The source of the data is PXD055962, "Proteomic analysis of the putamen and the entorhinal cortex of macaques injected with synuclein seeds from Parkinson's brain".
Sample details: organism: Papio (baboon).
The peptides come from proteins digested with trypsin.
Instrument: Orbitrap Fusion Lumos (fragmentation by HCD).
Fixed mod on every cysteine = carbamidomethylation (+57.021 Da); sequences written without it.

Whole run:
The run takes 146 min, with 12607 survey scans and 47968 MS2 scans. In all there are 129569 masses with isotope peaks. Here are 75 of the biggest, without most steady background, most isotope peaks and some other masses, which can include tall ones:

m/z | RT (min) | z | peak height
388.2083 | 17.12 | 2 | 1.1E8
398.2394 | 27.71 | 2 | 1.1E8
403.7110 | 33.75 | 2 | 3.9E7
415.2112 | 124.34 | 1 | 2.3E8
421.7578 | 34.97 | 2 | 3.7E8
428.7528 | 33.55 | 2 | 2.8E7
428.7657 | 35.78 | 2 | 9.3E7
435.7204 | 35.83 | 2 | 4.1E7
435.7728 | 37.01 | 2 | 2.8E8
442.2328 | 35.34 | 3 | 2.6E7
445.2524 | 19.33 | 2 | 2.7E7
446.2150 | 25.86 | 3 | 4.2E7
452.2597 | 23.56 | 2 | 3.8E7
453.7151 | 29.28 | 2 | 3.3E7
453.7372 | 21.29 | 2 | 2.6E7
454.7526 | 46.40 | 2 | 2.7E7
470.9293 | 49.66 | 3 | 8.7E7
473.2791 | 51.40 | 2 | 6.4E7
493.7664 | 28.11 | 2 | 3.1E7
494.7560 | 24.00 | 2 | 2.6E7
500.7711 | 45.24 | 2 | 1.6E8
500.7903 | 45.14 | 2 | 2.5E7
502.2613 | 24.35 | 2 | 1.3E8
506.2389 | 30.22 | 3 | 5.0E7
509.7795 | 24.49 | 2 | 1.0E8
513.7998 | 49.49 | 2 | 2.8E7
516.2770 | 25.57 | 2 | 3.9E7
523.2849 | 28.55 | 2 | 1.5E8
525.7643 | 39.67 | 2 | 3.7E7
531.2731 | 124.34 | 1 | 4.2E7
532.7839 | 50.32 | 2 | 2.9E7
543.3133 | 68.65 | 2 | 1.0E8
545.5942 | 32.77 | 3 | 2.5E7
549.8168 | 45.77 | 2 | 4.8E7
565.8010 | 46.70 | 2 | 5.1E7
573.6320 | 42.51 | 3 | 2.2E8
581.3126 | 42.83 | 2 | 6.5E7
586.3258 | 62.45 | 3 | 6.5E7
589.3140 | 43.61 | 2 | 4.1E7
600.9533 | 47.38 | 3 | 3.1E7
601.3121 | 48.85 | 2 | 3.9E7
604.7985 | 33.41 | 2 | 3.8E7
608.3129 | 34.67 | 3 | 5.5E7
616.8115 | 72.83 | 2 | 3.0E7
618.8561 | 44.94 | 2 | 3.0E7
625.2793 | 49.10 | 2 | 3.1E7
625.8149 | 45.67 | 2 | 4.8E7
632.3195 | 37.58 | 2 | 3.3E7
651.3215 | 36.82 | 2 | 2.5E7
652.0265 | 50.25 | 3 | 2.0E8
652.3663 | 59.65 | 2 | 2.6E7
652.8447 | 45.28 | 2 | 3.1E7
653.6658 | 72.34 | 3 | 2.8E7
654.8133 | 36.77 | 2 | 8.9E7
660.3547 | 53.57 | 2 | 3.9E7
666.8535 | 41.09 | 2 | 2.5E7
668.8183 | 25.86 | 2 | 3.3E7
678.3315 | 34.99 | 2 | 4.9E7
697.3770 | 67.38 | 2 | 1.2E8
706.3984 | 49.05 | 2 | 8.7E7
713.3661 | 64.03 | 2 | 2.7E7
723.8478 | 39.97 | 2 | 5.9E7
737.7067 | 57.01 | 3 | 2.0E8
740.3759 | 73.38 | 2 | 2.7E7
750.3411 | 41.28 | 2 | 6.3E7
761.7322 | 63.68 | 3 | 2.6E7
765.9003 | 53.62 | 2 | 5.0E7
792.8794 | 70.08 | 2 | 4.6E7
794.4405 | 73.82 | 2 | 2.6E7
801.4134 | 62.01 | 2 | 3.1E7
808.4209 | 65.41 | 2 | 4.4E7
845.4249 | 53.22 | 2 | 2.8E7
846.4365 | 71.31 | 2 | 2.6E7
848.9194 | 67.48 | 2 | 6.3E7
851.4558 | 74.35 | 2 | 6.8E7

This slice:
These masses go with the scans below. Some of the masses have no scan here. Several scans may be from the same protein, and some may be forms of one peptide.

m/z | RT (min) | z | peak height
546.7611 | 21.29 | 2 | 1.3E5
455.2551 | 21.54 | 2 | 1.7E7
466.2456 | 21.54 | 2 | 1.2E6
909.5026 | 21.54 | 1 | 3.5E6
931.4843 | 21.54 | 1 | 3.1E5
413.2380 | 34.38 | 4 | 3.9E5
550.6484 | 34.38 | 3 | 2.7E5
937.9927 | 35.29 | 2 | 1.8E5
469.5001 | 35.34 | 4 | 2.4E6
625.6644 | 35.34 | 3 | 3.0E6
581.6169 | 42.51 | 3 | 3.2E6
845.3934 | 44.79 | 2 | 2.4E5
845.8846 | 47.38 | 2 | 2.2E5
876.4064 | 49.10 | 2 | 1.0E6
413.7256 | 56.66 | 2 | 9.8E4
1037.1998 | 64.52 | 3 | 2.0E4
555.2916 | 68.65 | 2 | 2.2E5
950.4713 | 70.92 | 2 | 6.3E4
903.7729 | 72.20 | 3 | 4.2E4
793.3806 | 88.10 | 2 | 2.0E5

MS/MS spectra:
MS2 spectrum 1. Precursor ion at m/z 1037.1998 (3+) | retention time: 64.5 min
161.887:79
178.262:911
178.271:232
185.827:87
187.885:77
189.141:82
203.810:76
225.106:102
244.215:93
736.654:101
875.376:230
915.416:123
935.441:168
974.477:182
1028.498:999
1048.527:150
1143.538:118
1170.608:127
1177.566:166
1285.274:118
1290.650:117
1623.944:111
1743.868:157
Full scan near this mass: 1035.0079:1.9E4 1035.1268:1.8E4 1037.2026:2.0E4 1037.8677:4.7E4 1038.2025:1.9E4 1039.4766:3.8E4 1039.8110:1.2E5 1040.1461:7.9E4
ID: TVSSAAAEKEPVPVPVQEIEIDSTTELGGR [0.60] or other [0.40]
Interpreted peaks:
935.441 → y9
974.477 → b10
1048.527 → y10
1177.566 → y11
1290.650 → y12
1743.868 → y16

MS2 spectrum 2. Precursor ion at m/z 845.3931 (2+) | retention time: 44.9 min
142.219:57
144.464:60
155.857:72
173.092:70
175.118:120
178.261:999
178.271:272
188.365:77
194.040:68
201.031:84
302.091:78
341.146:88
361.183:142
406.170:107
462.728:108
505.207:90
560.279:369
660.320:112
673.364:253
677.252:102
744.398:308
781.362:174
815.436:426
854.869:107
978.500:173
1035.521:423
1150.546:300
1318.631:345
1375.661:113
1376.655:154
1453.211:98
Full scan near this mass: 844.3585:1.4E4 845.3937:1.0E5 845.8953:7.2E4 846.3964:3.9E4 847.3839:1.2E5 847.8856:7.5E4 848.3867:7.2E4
ID: EANGPADGYAAIAQADR [0.99]
Interpreted peaks:
173.092 → a2
175.118 → y1
341.146 → int. GPAD
361.183 → y3
560.279 → y5
673.364 → y6
744.398 → y7
815.436 → y8
978.500 → y9
1035.521 → y10
1150.546 → y11
1318.631 → y13
1375.661 → y14
1376.655 → y14 M+1

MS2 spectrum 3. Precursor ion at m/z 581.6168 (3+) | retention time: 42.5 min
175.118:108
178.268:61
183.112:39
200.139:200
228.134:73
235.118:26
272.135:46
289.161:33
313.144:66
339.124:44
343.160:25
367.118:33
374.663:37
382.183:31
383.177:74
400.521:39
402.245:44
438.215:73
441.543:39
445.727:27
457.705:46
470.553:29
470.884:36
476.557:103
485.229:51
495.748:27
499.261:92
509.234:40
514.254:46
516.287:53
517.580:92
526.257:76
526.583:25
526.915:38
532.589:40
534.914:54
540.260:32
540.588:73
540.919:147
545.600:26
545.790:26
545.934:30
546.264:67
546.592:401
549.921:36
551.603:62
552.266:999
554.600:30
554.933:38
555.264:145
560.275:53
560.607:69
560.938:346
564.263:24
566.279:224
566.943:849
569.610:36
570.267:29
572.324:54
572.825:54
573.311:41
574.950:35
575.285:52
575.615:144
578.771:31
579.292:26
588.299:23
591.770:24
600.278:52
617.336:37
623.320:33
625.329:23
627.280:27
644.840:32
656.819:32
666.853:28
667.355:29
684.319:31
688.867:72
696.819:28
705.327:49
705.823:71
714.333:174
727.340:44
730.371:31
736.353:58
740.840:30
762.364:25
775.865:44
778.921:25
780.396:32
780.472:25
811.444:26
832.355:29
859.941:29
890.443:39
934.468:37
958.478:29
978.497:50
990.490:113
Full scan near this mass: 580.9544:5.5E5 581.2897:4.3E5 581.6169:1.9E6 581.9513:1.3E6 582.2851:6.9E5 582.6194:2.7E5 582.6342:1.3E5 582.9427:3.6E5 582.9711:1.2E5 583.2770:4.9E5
ID: NLDIERPTYTNLNR with an aluminium ion in place of three protons (+23.958 Da) (unlocalised) [0.75] or other [0.25]
Interpreted peaks:
175.118 → y1
200.139 → a2
228.134 → b2
272.135 → y2-NH3
289.161 → y2
339.124 → a3
367.118 → b3
374.663 → b6-NH3 2+
383.177 → b6 2+
402.245 → y3
499.261 → y4-NH3
516.287 → y4
575.615 → precursor-H2O 3+
617.336 → y5
623.320 → y10-H2O 2+
688.867 → y11 2+
775.865 → b13-H2O 2+
780.396 → y6
978.497 → y8

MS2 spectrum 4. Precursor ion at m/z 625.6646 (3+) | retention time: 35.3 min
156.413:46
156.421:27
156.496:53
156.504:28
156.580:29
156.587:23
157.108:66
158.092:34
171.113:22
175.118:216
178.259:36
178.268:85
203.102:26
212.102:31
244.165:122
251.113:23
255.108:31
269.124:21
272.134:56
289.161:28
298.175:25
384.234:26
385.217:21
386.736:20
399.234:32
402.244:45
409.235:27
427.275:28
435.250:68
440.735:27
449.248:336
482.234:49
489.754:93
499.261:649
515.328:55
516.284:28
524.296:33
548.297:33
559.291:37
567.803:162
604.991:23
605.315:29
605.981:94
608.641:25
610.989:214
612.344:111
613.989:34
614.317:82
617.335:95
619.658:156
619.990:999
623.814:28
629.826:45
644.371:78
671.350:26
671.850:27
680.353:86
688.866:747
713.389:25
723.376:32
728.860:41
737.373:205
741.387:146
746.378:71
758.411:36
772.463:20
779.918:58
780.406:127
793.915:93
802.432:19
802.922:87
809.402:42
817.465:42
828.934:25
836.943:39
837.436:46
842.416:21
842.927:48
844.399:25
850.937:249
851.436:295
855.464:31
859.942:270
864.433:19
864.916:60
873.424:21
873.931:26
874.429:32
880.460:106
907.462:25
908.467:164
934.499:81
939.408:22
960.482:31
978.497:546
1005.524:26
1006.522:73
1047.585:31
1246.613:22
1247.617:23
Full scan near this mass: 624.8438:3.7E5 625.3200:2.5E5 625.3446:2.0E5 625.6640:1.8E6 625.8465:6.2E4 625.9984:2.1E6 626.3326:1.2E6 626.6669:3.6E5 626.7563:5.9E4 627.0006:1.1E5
ID: RNLDIERPTYTNLNR [0.99]
Interpreted peaks:
157.108 → y1-H2O
158.092 → y1-NH3
175.118 → y1
272.134 → y2-NH3
289.161 → y2
384.234 → b3
385.217 → y3-NH3
399.234 → int. IER
402.244 → y3
440.735 → b7-NH3 2+
449.248 → b7 2+
482.234 → b4-NH3
489.754 → y8 2+
499.261 → b4
516.284 → y4
548.297 → b9 2+
559.291 → y9-NH3 2+
567.803 → y9 2+
612.344 → b5
617.335 → y5
619.658 → precursor-H2O 3+
619.990 → precursor-NH3 3+
623.814 → y10-NH3 2+
629.826 → b10 2+
671.350 → b11-H2O 2+
671.850 → b11-H2O 2+ M+1
680.353 → b11 2+
688.866 → y11 2+
713.389 → a6
723.376 → b6-H2O
728.860 → b12-NH3 2+
737.373 → b12 2+
741.387 → b6
746.378 → y12 2+
793.915 → b13 2+
802.922 → y13 2+
842.416 → b14-NH3 2+
850.937 → b14 2+
851.436 → y14-NH3 2+
859.942 → y14 2+
880.460 → b7-NH3
960.482 → y8-H2O
978.497 → y8
1246.613 → y10-NH3
1247.617 → y10-NH3 M+1
Likely also present: KQEELTDEEKEIINR/3 at m/z 625.32, with y4 515.328, y5 644.371, y6 772.463, b7 844.399

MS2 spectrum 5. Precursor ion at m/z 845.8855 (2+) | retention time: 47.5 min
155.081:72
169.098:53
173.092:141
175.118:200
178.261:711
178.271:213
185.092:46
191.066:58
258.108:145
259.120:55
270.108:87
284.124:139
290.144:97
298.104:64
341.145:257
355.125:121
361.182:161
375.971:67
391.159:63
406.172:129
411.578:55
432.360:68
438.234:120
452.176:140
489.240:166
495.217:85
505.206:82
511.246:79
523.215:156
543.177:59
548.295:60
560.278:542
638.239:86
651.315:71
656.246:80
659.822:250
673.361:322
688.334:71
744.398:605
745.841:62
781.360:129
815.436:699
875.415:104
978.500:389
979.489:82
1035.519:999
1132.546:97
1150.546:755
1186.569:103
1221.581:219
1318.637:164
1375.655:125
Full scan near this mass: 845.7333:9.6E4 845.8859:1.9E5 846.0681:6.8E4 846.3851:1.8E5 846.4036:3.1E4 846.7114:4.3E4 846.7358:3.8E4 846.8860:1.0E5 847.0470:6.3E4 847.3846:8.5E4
Compared with scan 2, the neutral mass is about 0.98 Da heavier. The peaks in common include that scan's y6, y7, y8, y9, y10, y11, y13 and y14.
ID: EAN(+0.98)GPADGYAAIAQADR [0.98]
Interpreted peaks:
155.081 → int. GP
169.098 → int. PA
173.092 → a2
175.118 → y1
270.108 → int. N(+0.98)GP
284.124 → int. PAD
290.144 → y2
298.104 → b3-H2O
341.145 → int. AN(+0.98)GP
355.125 → b4-H2O
361.182 → y3
452.176 → b5-H2O
489.240 → y4
523.215 → b6-H2O
560.278 → y5
638.239 → b7-H2O
651.315 → y13-NH3 2+
656.246 → b7
659.822 → y13 2+
673.361 → y6
688.334 → y14 2+
744.398 → y7
745.841 → y15 2+
781.360 → y16 2+
815.436 → y8
978.500 → y9
1035.519 → y10
1150.546 → y11
1221.581 → y12
1318.637 → y13
1375.655 → y14

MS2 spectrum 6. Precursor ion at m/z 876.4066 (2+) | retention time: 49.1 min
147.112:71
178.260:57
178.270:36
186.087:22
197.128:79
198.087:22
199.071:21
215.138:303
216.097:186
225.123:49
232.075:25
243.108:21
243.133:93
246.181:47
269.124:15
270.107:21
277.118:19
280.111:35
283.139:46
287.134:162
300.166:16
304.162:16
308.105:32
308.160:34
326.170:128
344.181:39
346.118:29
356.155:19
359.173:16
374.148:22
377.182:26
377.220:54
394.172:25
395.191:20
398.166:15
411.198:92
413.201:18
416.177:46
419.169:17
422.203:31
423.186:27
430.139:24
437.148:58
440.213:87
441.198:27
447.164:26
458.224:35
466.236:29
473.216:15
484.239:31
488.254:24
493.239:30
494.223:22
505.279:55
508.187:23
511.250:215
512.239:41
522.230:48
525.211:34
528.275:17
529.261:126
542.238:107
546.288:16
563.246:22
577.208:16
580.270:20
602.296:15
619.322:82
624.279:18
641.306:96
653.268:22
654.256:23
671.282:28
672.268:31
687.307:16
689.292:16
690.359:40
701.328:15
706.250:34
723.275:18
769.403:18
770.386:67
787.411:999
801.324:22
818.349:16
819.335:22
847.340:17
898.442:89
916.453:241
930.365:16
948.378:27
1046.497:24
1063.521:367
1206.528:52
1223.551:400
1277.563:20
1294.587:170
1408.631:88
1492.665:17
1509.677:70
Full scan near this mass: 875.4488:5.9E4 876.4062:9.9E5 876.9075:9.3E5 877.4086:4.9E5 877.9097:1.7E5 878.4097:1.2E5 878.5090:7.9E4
ID: EITNACFEPANQMVK [0.99]
Interpreted peaks:
147.112 → y1
186.087 → int. NA
198.087 → int. TN-H2O
215.138 → a2
216.097 → int. TN
225.123 → b2-H2O
232.075 → int. AC
243.108 → int. NQ
243.133 → b2
246.181 → y2
269.124 → int. TNA-H2O
277.118 → int. FE
280.111 → int. CF-CO
283.139 → int. PAN
287.134 → int. TNA
308.105 → int. CF
326.170 → b3-H2O
344.181 → b3
346.118 → int. NAC
359.173 → int. QMV
374.148 → int. NQM
377.220 → y3
411.198 → int. PANQ
437.148 → int. CFE
440.213 → b4-H2O
441.198 → b4-NH3
447.164 → int. TNAC
458.224 → b4
473.216 → int. NQMV
488.254 → y4-NH3
505.279 → y4
508.187 → int. ACFE
511.250 → b5-H2O
512.239 → b5-NH3
529.261 → b5
542.238 → int. PANQM
602.296 → y5-NH3
619.322 → y5
641.306 → int. PANQMV
671.282 → b6-H2O
672.268 → b6-NH3
689.292 → b6
690.359 → y6
770.386 → y7-NH3
787.411 → y7
818.349 → b7-H2O
819.335 → b7-NH3
898.442 → y8-H2O
916.453 → y8
948.378 → b8-NH3
1046.497 → y9-NH3
1063.521 → y9
1206.528 → y10-NH3
1223.551 → y10
1277.563 → y11-NH3
1294.587 → y11
1408.631 → y12
1492.665 → y13-NH3
1509.677 → y13

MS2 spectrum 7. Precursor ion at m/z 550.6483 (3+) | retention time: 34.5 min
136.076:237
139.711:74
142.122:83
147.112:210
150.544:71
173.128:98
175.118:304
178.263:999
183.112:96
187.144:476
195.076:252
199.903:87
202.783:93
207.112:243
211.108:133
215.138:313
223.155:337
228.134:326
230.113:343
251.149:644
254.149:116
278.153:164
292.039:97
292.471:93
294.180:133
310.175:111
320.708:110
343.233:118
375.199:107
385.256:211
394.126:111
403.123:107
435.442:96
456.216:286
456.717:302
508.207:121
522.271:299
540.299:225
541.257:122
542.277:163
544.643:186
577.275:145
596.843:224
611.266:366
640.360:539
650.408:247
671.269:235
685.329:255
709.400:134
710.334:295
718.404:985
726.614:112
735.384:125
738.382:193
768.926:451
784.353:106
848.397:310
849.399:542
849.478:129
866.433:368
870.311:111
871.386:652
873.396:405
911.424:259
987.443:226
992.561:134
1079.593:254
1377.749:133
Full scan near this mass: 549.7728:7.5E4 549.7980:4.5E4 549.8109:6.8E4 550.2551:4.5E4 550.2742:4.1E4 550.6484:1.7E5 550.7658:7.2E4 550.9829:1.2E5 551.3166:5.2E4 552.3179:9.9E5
ID: LTGVSISQVN(+0.98)HKPLR [0.90] or LTGVSISQ(+0.98)VNHKPLR [0.10]
Positional isomers that this scan does not fully resolve.
Interpreted peaks (first sequence):
175.118 → y1
187.144 → a2
215.138 → b2
254.149 → b3-H2O
385.256 → y3
540.299 → y9 2+
544.643 → precursor-H2O 3+
596.843 → y10 2+
640.360 → y11 2+
650.408 → y5
709.400 → y13-H2O 2+
718.404 → y13 2+
768.926 → y14 2+
992.561 → y8
1079.593 → y9

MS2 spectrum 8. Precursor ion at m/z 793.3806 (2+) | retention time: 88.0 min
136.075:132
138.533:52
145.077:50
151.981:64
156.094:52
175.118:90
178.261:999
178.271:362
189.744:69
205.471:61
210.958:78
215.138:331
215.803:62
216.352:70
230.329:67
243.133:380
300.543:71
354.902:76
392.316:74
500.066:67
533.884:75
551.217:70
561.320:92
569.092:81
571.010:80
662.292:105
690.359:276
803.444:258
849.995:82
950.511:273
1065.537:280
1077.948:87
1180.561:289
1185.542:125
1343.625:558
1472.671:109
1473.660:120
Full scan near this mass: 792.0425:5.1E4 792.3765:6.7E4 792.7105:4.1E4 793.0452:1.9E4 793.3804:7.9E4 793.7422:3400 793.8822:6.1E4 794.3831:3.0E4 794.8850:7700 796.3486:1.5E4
ID: IEYDDFIECLLR [0.99]
Interpreted peaks:
136.075 → imm. Y
175.118 → y1
215.138 → a2
243.133 → b2
561.320 → y4
690.359 → y5
803.444 → y6
950.511 → y7
1065.537 → y8
1180.561 → y9
1343.625 → y10
1472.671 → y11

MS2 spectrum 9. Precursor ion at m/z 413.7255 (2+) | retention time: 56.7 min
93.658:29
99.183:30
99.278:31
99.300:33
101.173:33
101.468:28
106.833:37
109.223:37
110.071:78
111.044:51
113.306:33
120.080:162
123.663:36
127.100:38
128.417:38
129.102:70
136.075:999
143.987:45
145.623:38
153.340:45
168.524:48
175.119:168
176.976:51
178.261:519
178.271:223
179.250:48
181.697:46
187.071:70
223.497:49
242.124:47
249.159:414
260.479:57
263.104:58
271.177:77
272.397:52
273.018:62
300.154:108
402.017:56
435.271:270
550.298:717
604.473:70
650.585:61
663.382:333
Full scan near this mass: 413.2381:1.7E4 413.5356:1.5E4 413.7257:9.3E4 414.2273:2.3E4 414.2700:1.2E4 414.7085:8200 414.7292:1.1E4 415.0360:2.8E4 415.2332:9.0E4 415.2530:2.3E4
ID: none found

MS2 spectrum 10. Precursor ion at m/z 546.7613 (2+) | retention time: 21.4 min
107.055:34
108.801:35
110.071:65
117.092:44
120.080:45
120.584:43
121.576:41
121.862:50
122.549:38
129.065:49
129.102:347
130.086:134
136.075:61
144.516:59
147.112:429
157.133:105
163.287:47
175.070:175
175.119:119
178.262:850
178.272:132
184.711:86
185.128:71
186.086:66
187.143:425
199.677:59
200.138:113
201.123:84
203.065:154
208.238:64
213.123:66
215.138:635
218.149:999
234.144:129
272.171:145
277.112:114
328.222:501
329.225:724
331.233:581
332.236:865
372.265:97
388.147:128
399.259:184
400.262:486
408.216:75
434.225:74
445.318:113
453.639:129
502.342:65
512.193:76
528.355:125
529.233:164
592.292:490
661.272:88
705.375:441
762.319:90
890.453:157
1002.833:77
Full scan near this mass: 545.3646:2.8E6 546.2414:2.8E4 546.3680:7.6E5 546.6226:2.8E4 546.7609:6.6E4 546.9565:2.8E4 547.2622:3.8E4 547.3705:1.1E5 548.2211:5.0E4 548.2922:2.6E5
ID: DSGQLGTDATK [0.98]
Interpreted peaks:
129.102 → y1-H2O
130.086 → y1-NH3
147.112 → y1
175.070 → a2
203.065 → b2
388.147 → b4
408.216 → y8-H2O 2+
434.225 → y4
592.292 → y6
705.375 → y7
890.453 → y9

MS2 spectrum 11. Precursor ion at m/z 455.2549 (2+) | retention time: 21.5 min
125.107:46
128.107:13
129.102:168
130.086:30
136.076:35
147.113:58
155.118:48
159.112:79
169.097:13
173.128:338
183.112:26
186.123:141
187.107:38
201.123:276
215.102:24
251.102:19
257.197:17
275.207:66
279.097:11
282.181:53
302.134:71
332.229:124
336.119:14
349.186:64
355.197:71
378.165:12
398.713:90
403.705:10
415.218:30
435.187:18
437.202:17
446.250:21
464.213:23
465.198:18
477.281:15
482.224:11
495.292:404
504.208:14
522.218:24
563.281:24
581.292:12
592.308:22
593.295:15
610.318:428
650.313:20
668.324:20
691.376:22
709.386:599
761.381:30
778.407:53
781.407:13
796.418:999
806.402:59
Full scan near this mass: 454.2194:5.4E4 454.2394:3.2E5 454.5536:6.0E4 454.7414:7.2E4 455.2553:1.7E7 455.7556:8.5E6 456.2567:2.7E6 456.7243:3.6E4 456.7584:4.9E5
ID: LSVDYGKK [0.99]
Interpreted peaks:
129.102 → y1-H2O
130.086 → y1-NH3
136.076 → imm. Y
147.113 → y1
159.112 → int. SV-CO
169.097 → int. SV-H2O
173.128 → a2
183.112 → b2-H2O
186.123 → int. GK
187.107 → int. SV
201.123 → b2
215.102 → int. VD
251.102 → int. DY-CO
257.197 → y2-H2O
275.207 → y2
279.097 → int. DY
282.181 → b3-H2O
302.134 → int. SVD
332.229 → y3
336.119 → int. DYG
349.186 → int. YGK
355.197 → y6 2+
378.165 → int. VDY
398.713 → y7 2+
415.218 → b4
435.187 → int. VDYG
446.250 → precursor-H2O 2+
464.213 → int. DYGK
465.198 → int. SVDY
477.281 → y4-H2O
495.292 → y4
592.308 → y5-H2O
593.295 → y5-NH3
610.318 → y5
691.376 → y6-H2O
709.386 → y6
778.407 → y7-H2O
796.418 → y7

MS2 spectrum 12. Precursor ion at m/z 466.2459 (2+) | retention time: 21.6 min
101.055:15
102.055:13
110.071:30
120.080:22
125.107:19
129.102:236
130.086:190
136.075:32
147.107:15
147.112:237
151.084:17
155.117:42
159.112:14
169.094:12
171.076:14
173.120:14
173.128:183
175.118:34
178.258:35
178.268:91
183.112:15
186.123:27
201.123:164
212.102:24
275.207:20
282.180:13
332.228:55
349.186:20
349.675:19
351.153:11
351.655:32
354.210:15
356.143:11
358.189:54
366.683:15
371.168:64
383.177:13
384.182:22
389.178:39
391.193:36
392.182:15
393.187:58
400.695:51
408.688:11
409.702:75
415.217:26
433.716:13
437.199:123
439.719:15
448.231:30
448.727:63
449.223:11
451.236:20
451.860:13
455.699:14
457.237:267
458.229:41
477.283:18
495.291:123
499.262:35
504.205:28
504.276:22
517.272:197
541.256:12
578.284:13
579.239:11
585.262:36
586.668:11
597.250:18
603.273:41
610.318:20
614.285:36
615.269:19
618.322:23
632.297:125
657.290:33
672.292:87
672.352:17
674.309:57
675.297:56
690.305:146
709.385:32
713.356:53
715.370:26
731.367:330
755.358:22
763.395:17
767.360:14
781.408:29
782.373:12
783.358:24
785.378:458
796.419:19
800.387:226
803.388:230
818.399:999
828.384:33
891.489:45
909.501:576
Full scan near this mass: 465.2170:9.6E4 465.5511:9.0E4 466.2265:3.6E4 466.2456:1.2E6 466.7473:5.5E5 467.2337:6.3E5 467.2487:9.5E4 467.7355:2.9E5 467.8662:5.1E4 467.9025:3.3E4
Against scan 11, this peptide measures about 21.98 Da heavier. The peaks in common include scan 11's b2, y1, y2, y3 and y4. Shifted by that mass, divided by the ion's charge: scan 11's b4 to 437.199, y5 to 632.297, y6 to 731.367, y7 to 818.399, y7 2+ to 409.702.
ID: LSVDYGKK with a sodium ion in place of a proton (+21.982 Da) (unlocalised) [0.90]
Interpreted peaks:
129.102 → y1-H2O
130.086 → y1-NH3
136.075 → imm. Y
147.112 → y1
173.128 → a2
183.112 → b2-H2O
186.123 → int. GK
201.123 → b2
275.207 → y2
282.180 → b3-H2O
332.228 → y3
349.186 → int. YGK
400.695 → y7-H2O 2+
409.702 → y7 2+
437.199 → b4
457.237 → precursor-H2O 2+
477.283 → y4-H2O
495.291 → y4
614.285 → y5-H2O
615.269 → y5-NH3
632.297 → y5
713.356 → y6-H2O
731.367 → y6
767.360 → b7-H2O
785.378 → b7
800.387 → y7-H2O
818.399 → y7

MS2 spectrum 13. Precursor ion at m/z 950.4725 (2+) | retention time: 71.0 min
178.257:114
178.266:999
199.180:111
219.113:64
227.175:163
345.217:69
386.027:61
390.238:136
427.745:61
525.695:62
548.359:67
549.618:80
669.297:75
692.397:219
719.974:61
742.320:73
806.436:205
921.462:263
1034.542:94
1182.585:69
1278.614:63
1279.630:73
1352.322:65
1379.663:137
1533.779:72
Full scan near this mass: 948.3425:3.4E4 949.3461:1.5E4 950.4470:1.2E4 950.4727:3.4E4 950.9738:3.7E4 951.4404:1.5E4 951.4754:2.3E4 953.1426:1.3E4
ID: ILYMTDEIN(+0.98)NPSFTIK [0.98]
Interpreted peaks:
199.180 → a2
227.175 → b2
390.238 → b3
692.397 → y6
806.436 → y7
921.462 → y8
1034.542 → y9
1278.614 → y11
1379.663 → y12

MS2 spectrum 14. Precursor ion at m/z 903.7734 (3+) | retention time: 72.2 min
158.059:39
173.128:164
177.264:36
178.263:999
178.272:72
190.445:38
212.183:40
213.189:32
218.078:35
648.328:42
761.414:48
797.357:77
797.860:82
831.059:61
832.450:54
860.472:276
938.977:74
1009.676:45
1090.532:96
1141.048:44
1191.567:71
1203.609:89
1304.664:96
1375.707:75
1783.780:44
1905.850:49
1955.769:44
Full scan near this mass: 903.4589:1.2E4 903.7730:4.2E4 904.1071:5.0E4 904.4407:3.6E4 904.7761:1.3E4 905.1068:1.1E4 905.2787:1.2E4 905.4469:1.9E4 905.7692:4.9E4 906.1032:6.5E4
ID: SLQTDSSNTDTALATLEEALSEKER [0.90]
Interpreted peaks:
173.128 → a2
648.328 → y5
761.414 → y6
832.450 → y7
938.977 → y17 2+
1090.532 → y9
1203.609 → y10
1304.664 → y11
1375.707 → y12

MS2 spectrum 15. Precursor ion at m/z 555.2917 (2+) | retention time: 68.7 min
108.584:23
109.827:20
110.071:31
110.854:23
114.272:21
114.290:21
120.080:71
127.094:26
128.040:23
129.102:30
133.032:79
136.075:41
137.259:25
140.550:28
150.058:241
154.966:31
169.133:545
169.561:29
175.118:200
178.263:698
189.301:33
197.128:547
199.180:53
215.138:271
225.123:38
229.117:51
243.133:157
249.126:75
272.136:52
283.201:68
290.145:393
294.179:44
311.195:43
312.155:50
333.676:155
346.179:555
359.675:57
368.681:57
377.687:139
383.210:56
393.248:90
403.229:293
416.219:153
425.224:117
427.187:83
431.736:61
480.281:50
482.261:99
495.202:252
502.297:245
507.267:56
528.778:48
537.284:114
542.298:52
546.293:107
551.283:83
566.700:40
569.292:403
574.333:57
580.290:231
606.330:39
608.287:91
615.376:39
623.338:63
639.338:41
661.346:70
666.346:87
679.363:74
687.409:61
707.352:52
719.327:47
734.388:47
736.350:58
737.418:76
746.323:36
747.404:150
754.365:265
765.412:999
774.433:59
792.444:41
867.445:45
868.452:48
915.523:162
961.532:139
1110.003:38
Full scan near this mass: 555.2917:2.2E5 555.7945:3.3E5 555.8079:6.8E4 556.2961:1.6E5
ID: EIIDLVLDR with an aluminium ion in place of three protons (+23.958 Da) (unlocalised) [0.90]
Interpreted peaks:
175.118 → y1
215.138 → a2
225.123 → b2-H2O
243.133 → b2
272.136 → y2-H2O
290.145 → y2
368.681 → y6-H2O 2+
377.687 → y6 2+
403.229 → y3
425.224 → y7-H2O 2+
482.261 → y8-NH3 2+
495.202 → b4
502.297 → y4
580.290 → a5
608.287 → b5
615.376 → y5
679.363 → a6
707.352 → b6
736.350 → y6-H2O
754.365 → y6
867.445 → y7
868.452 → y7 M+1

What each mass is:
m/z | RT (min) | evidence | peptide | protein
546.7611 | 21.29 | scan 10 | DSGQLGTDATK | EPB41L2
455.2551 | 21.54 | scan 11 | LSVDYGKK | Tubulin alpha chain (A0A096P3B3)
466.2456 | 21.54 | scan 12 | LSVDYGKK, carrying a sodium ion in place of a proton (+21.982 Da) at an undetermined site | Tubulin alpha chain (A0A096P3B3)
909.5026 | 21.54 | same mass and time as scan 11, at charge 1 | LSVDYGKK | Tubulin alpha chain (A0A096P3B3)
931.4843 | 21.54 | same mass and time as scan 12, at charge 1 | LSVDYGKK and a sodium ion in place of a proton (+21.982 Da), position not fixed by the fragments | Tubulin alpha chain (A0A096P3B3)
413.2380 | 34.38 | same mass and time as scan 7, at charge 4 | LTGVSISQVN(+0.98)HKPLR (site uncertain) | FLOT1
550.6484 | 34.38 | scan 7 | LTGVSISQVN(+0.98)HKPLR (site uncertain) | FLOT1
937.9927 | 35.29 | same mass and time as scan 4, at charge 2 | RNLDIERPTYTNLNR | Tubulin alpha chain (A0A096P3B3)
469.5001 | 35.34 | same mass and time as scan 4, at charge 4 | RNLDIERPTYTNLNR | Tubulin alpha chain (A0A096P3B3)
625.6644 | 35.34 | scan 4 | RNLDIERPTYTNLNR | Tubulin alpha chain (A0A096P3B3)
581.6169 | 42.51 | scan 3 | NLDIERPTYTNLNR and an aluminium ion in place of three protons (+23.958 Da), position not fixed by the fragments (uncertain) | Tubulin alpha chain (A0A096P3B3), if the peptide is right
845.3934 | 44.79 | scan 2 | EANGPADGYAAIAQADR | CLTB
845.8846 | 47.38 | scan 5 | EAN(+0.98)GPADGYAAIAQADR | CLTB
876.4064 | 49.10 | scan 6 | EITNACFEPANQMVK | Tubulin alpha chain (A0A096P3B3)
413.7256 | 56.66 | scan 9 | not assigned | -
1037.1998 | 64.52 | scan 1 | TVSSAAAEKEPVPVPVQEIEIDSTTELGGR (uncertain) | NUDCD3, if the peptide is right
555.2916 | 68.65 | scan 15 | EIIDLVLDR plus an aluminium ion in place of three protons (+23.958 Da), site not determined | Tubulin alpha chain (A0A096P3B3)
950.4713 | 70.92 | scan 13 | ILYMTDEIN(+0.98)NPSFTIK | MT-CO2
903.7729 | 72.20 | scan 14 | SLQTDSSNTDTALATLEEALSEKER | ERC2
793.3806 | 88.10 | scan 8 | IEYDDFIECLLR | NADH dehydrogenase [ubiquinone] iron-sulfur protein 5 (A0A2I3LHV3)

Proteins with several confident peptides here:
- Scans 4, 6, 11, 12 and 15: 4 peptides of Tubulin alpha chain (A0A096P3B3, Papio anubis). These scans cover residues 113-121, 157-164, 215-229 and 290-304 of its 449 residues. Scan 3 may belong here too.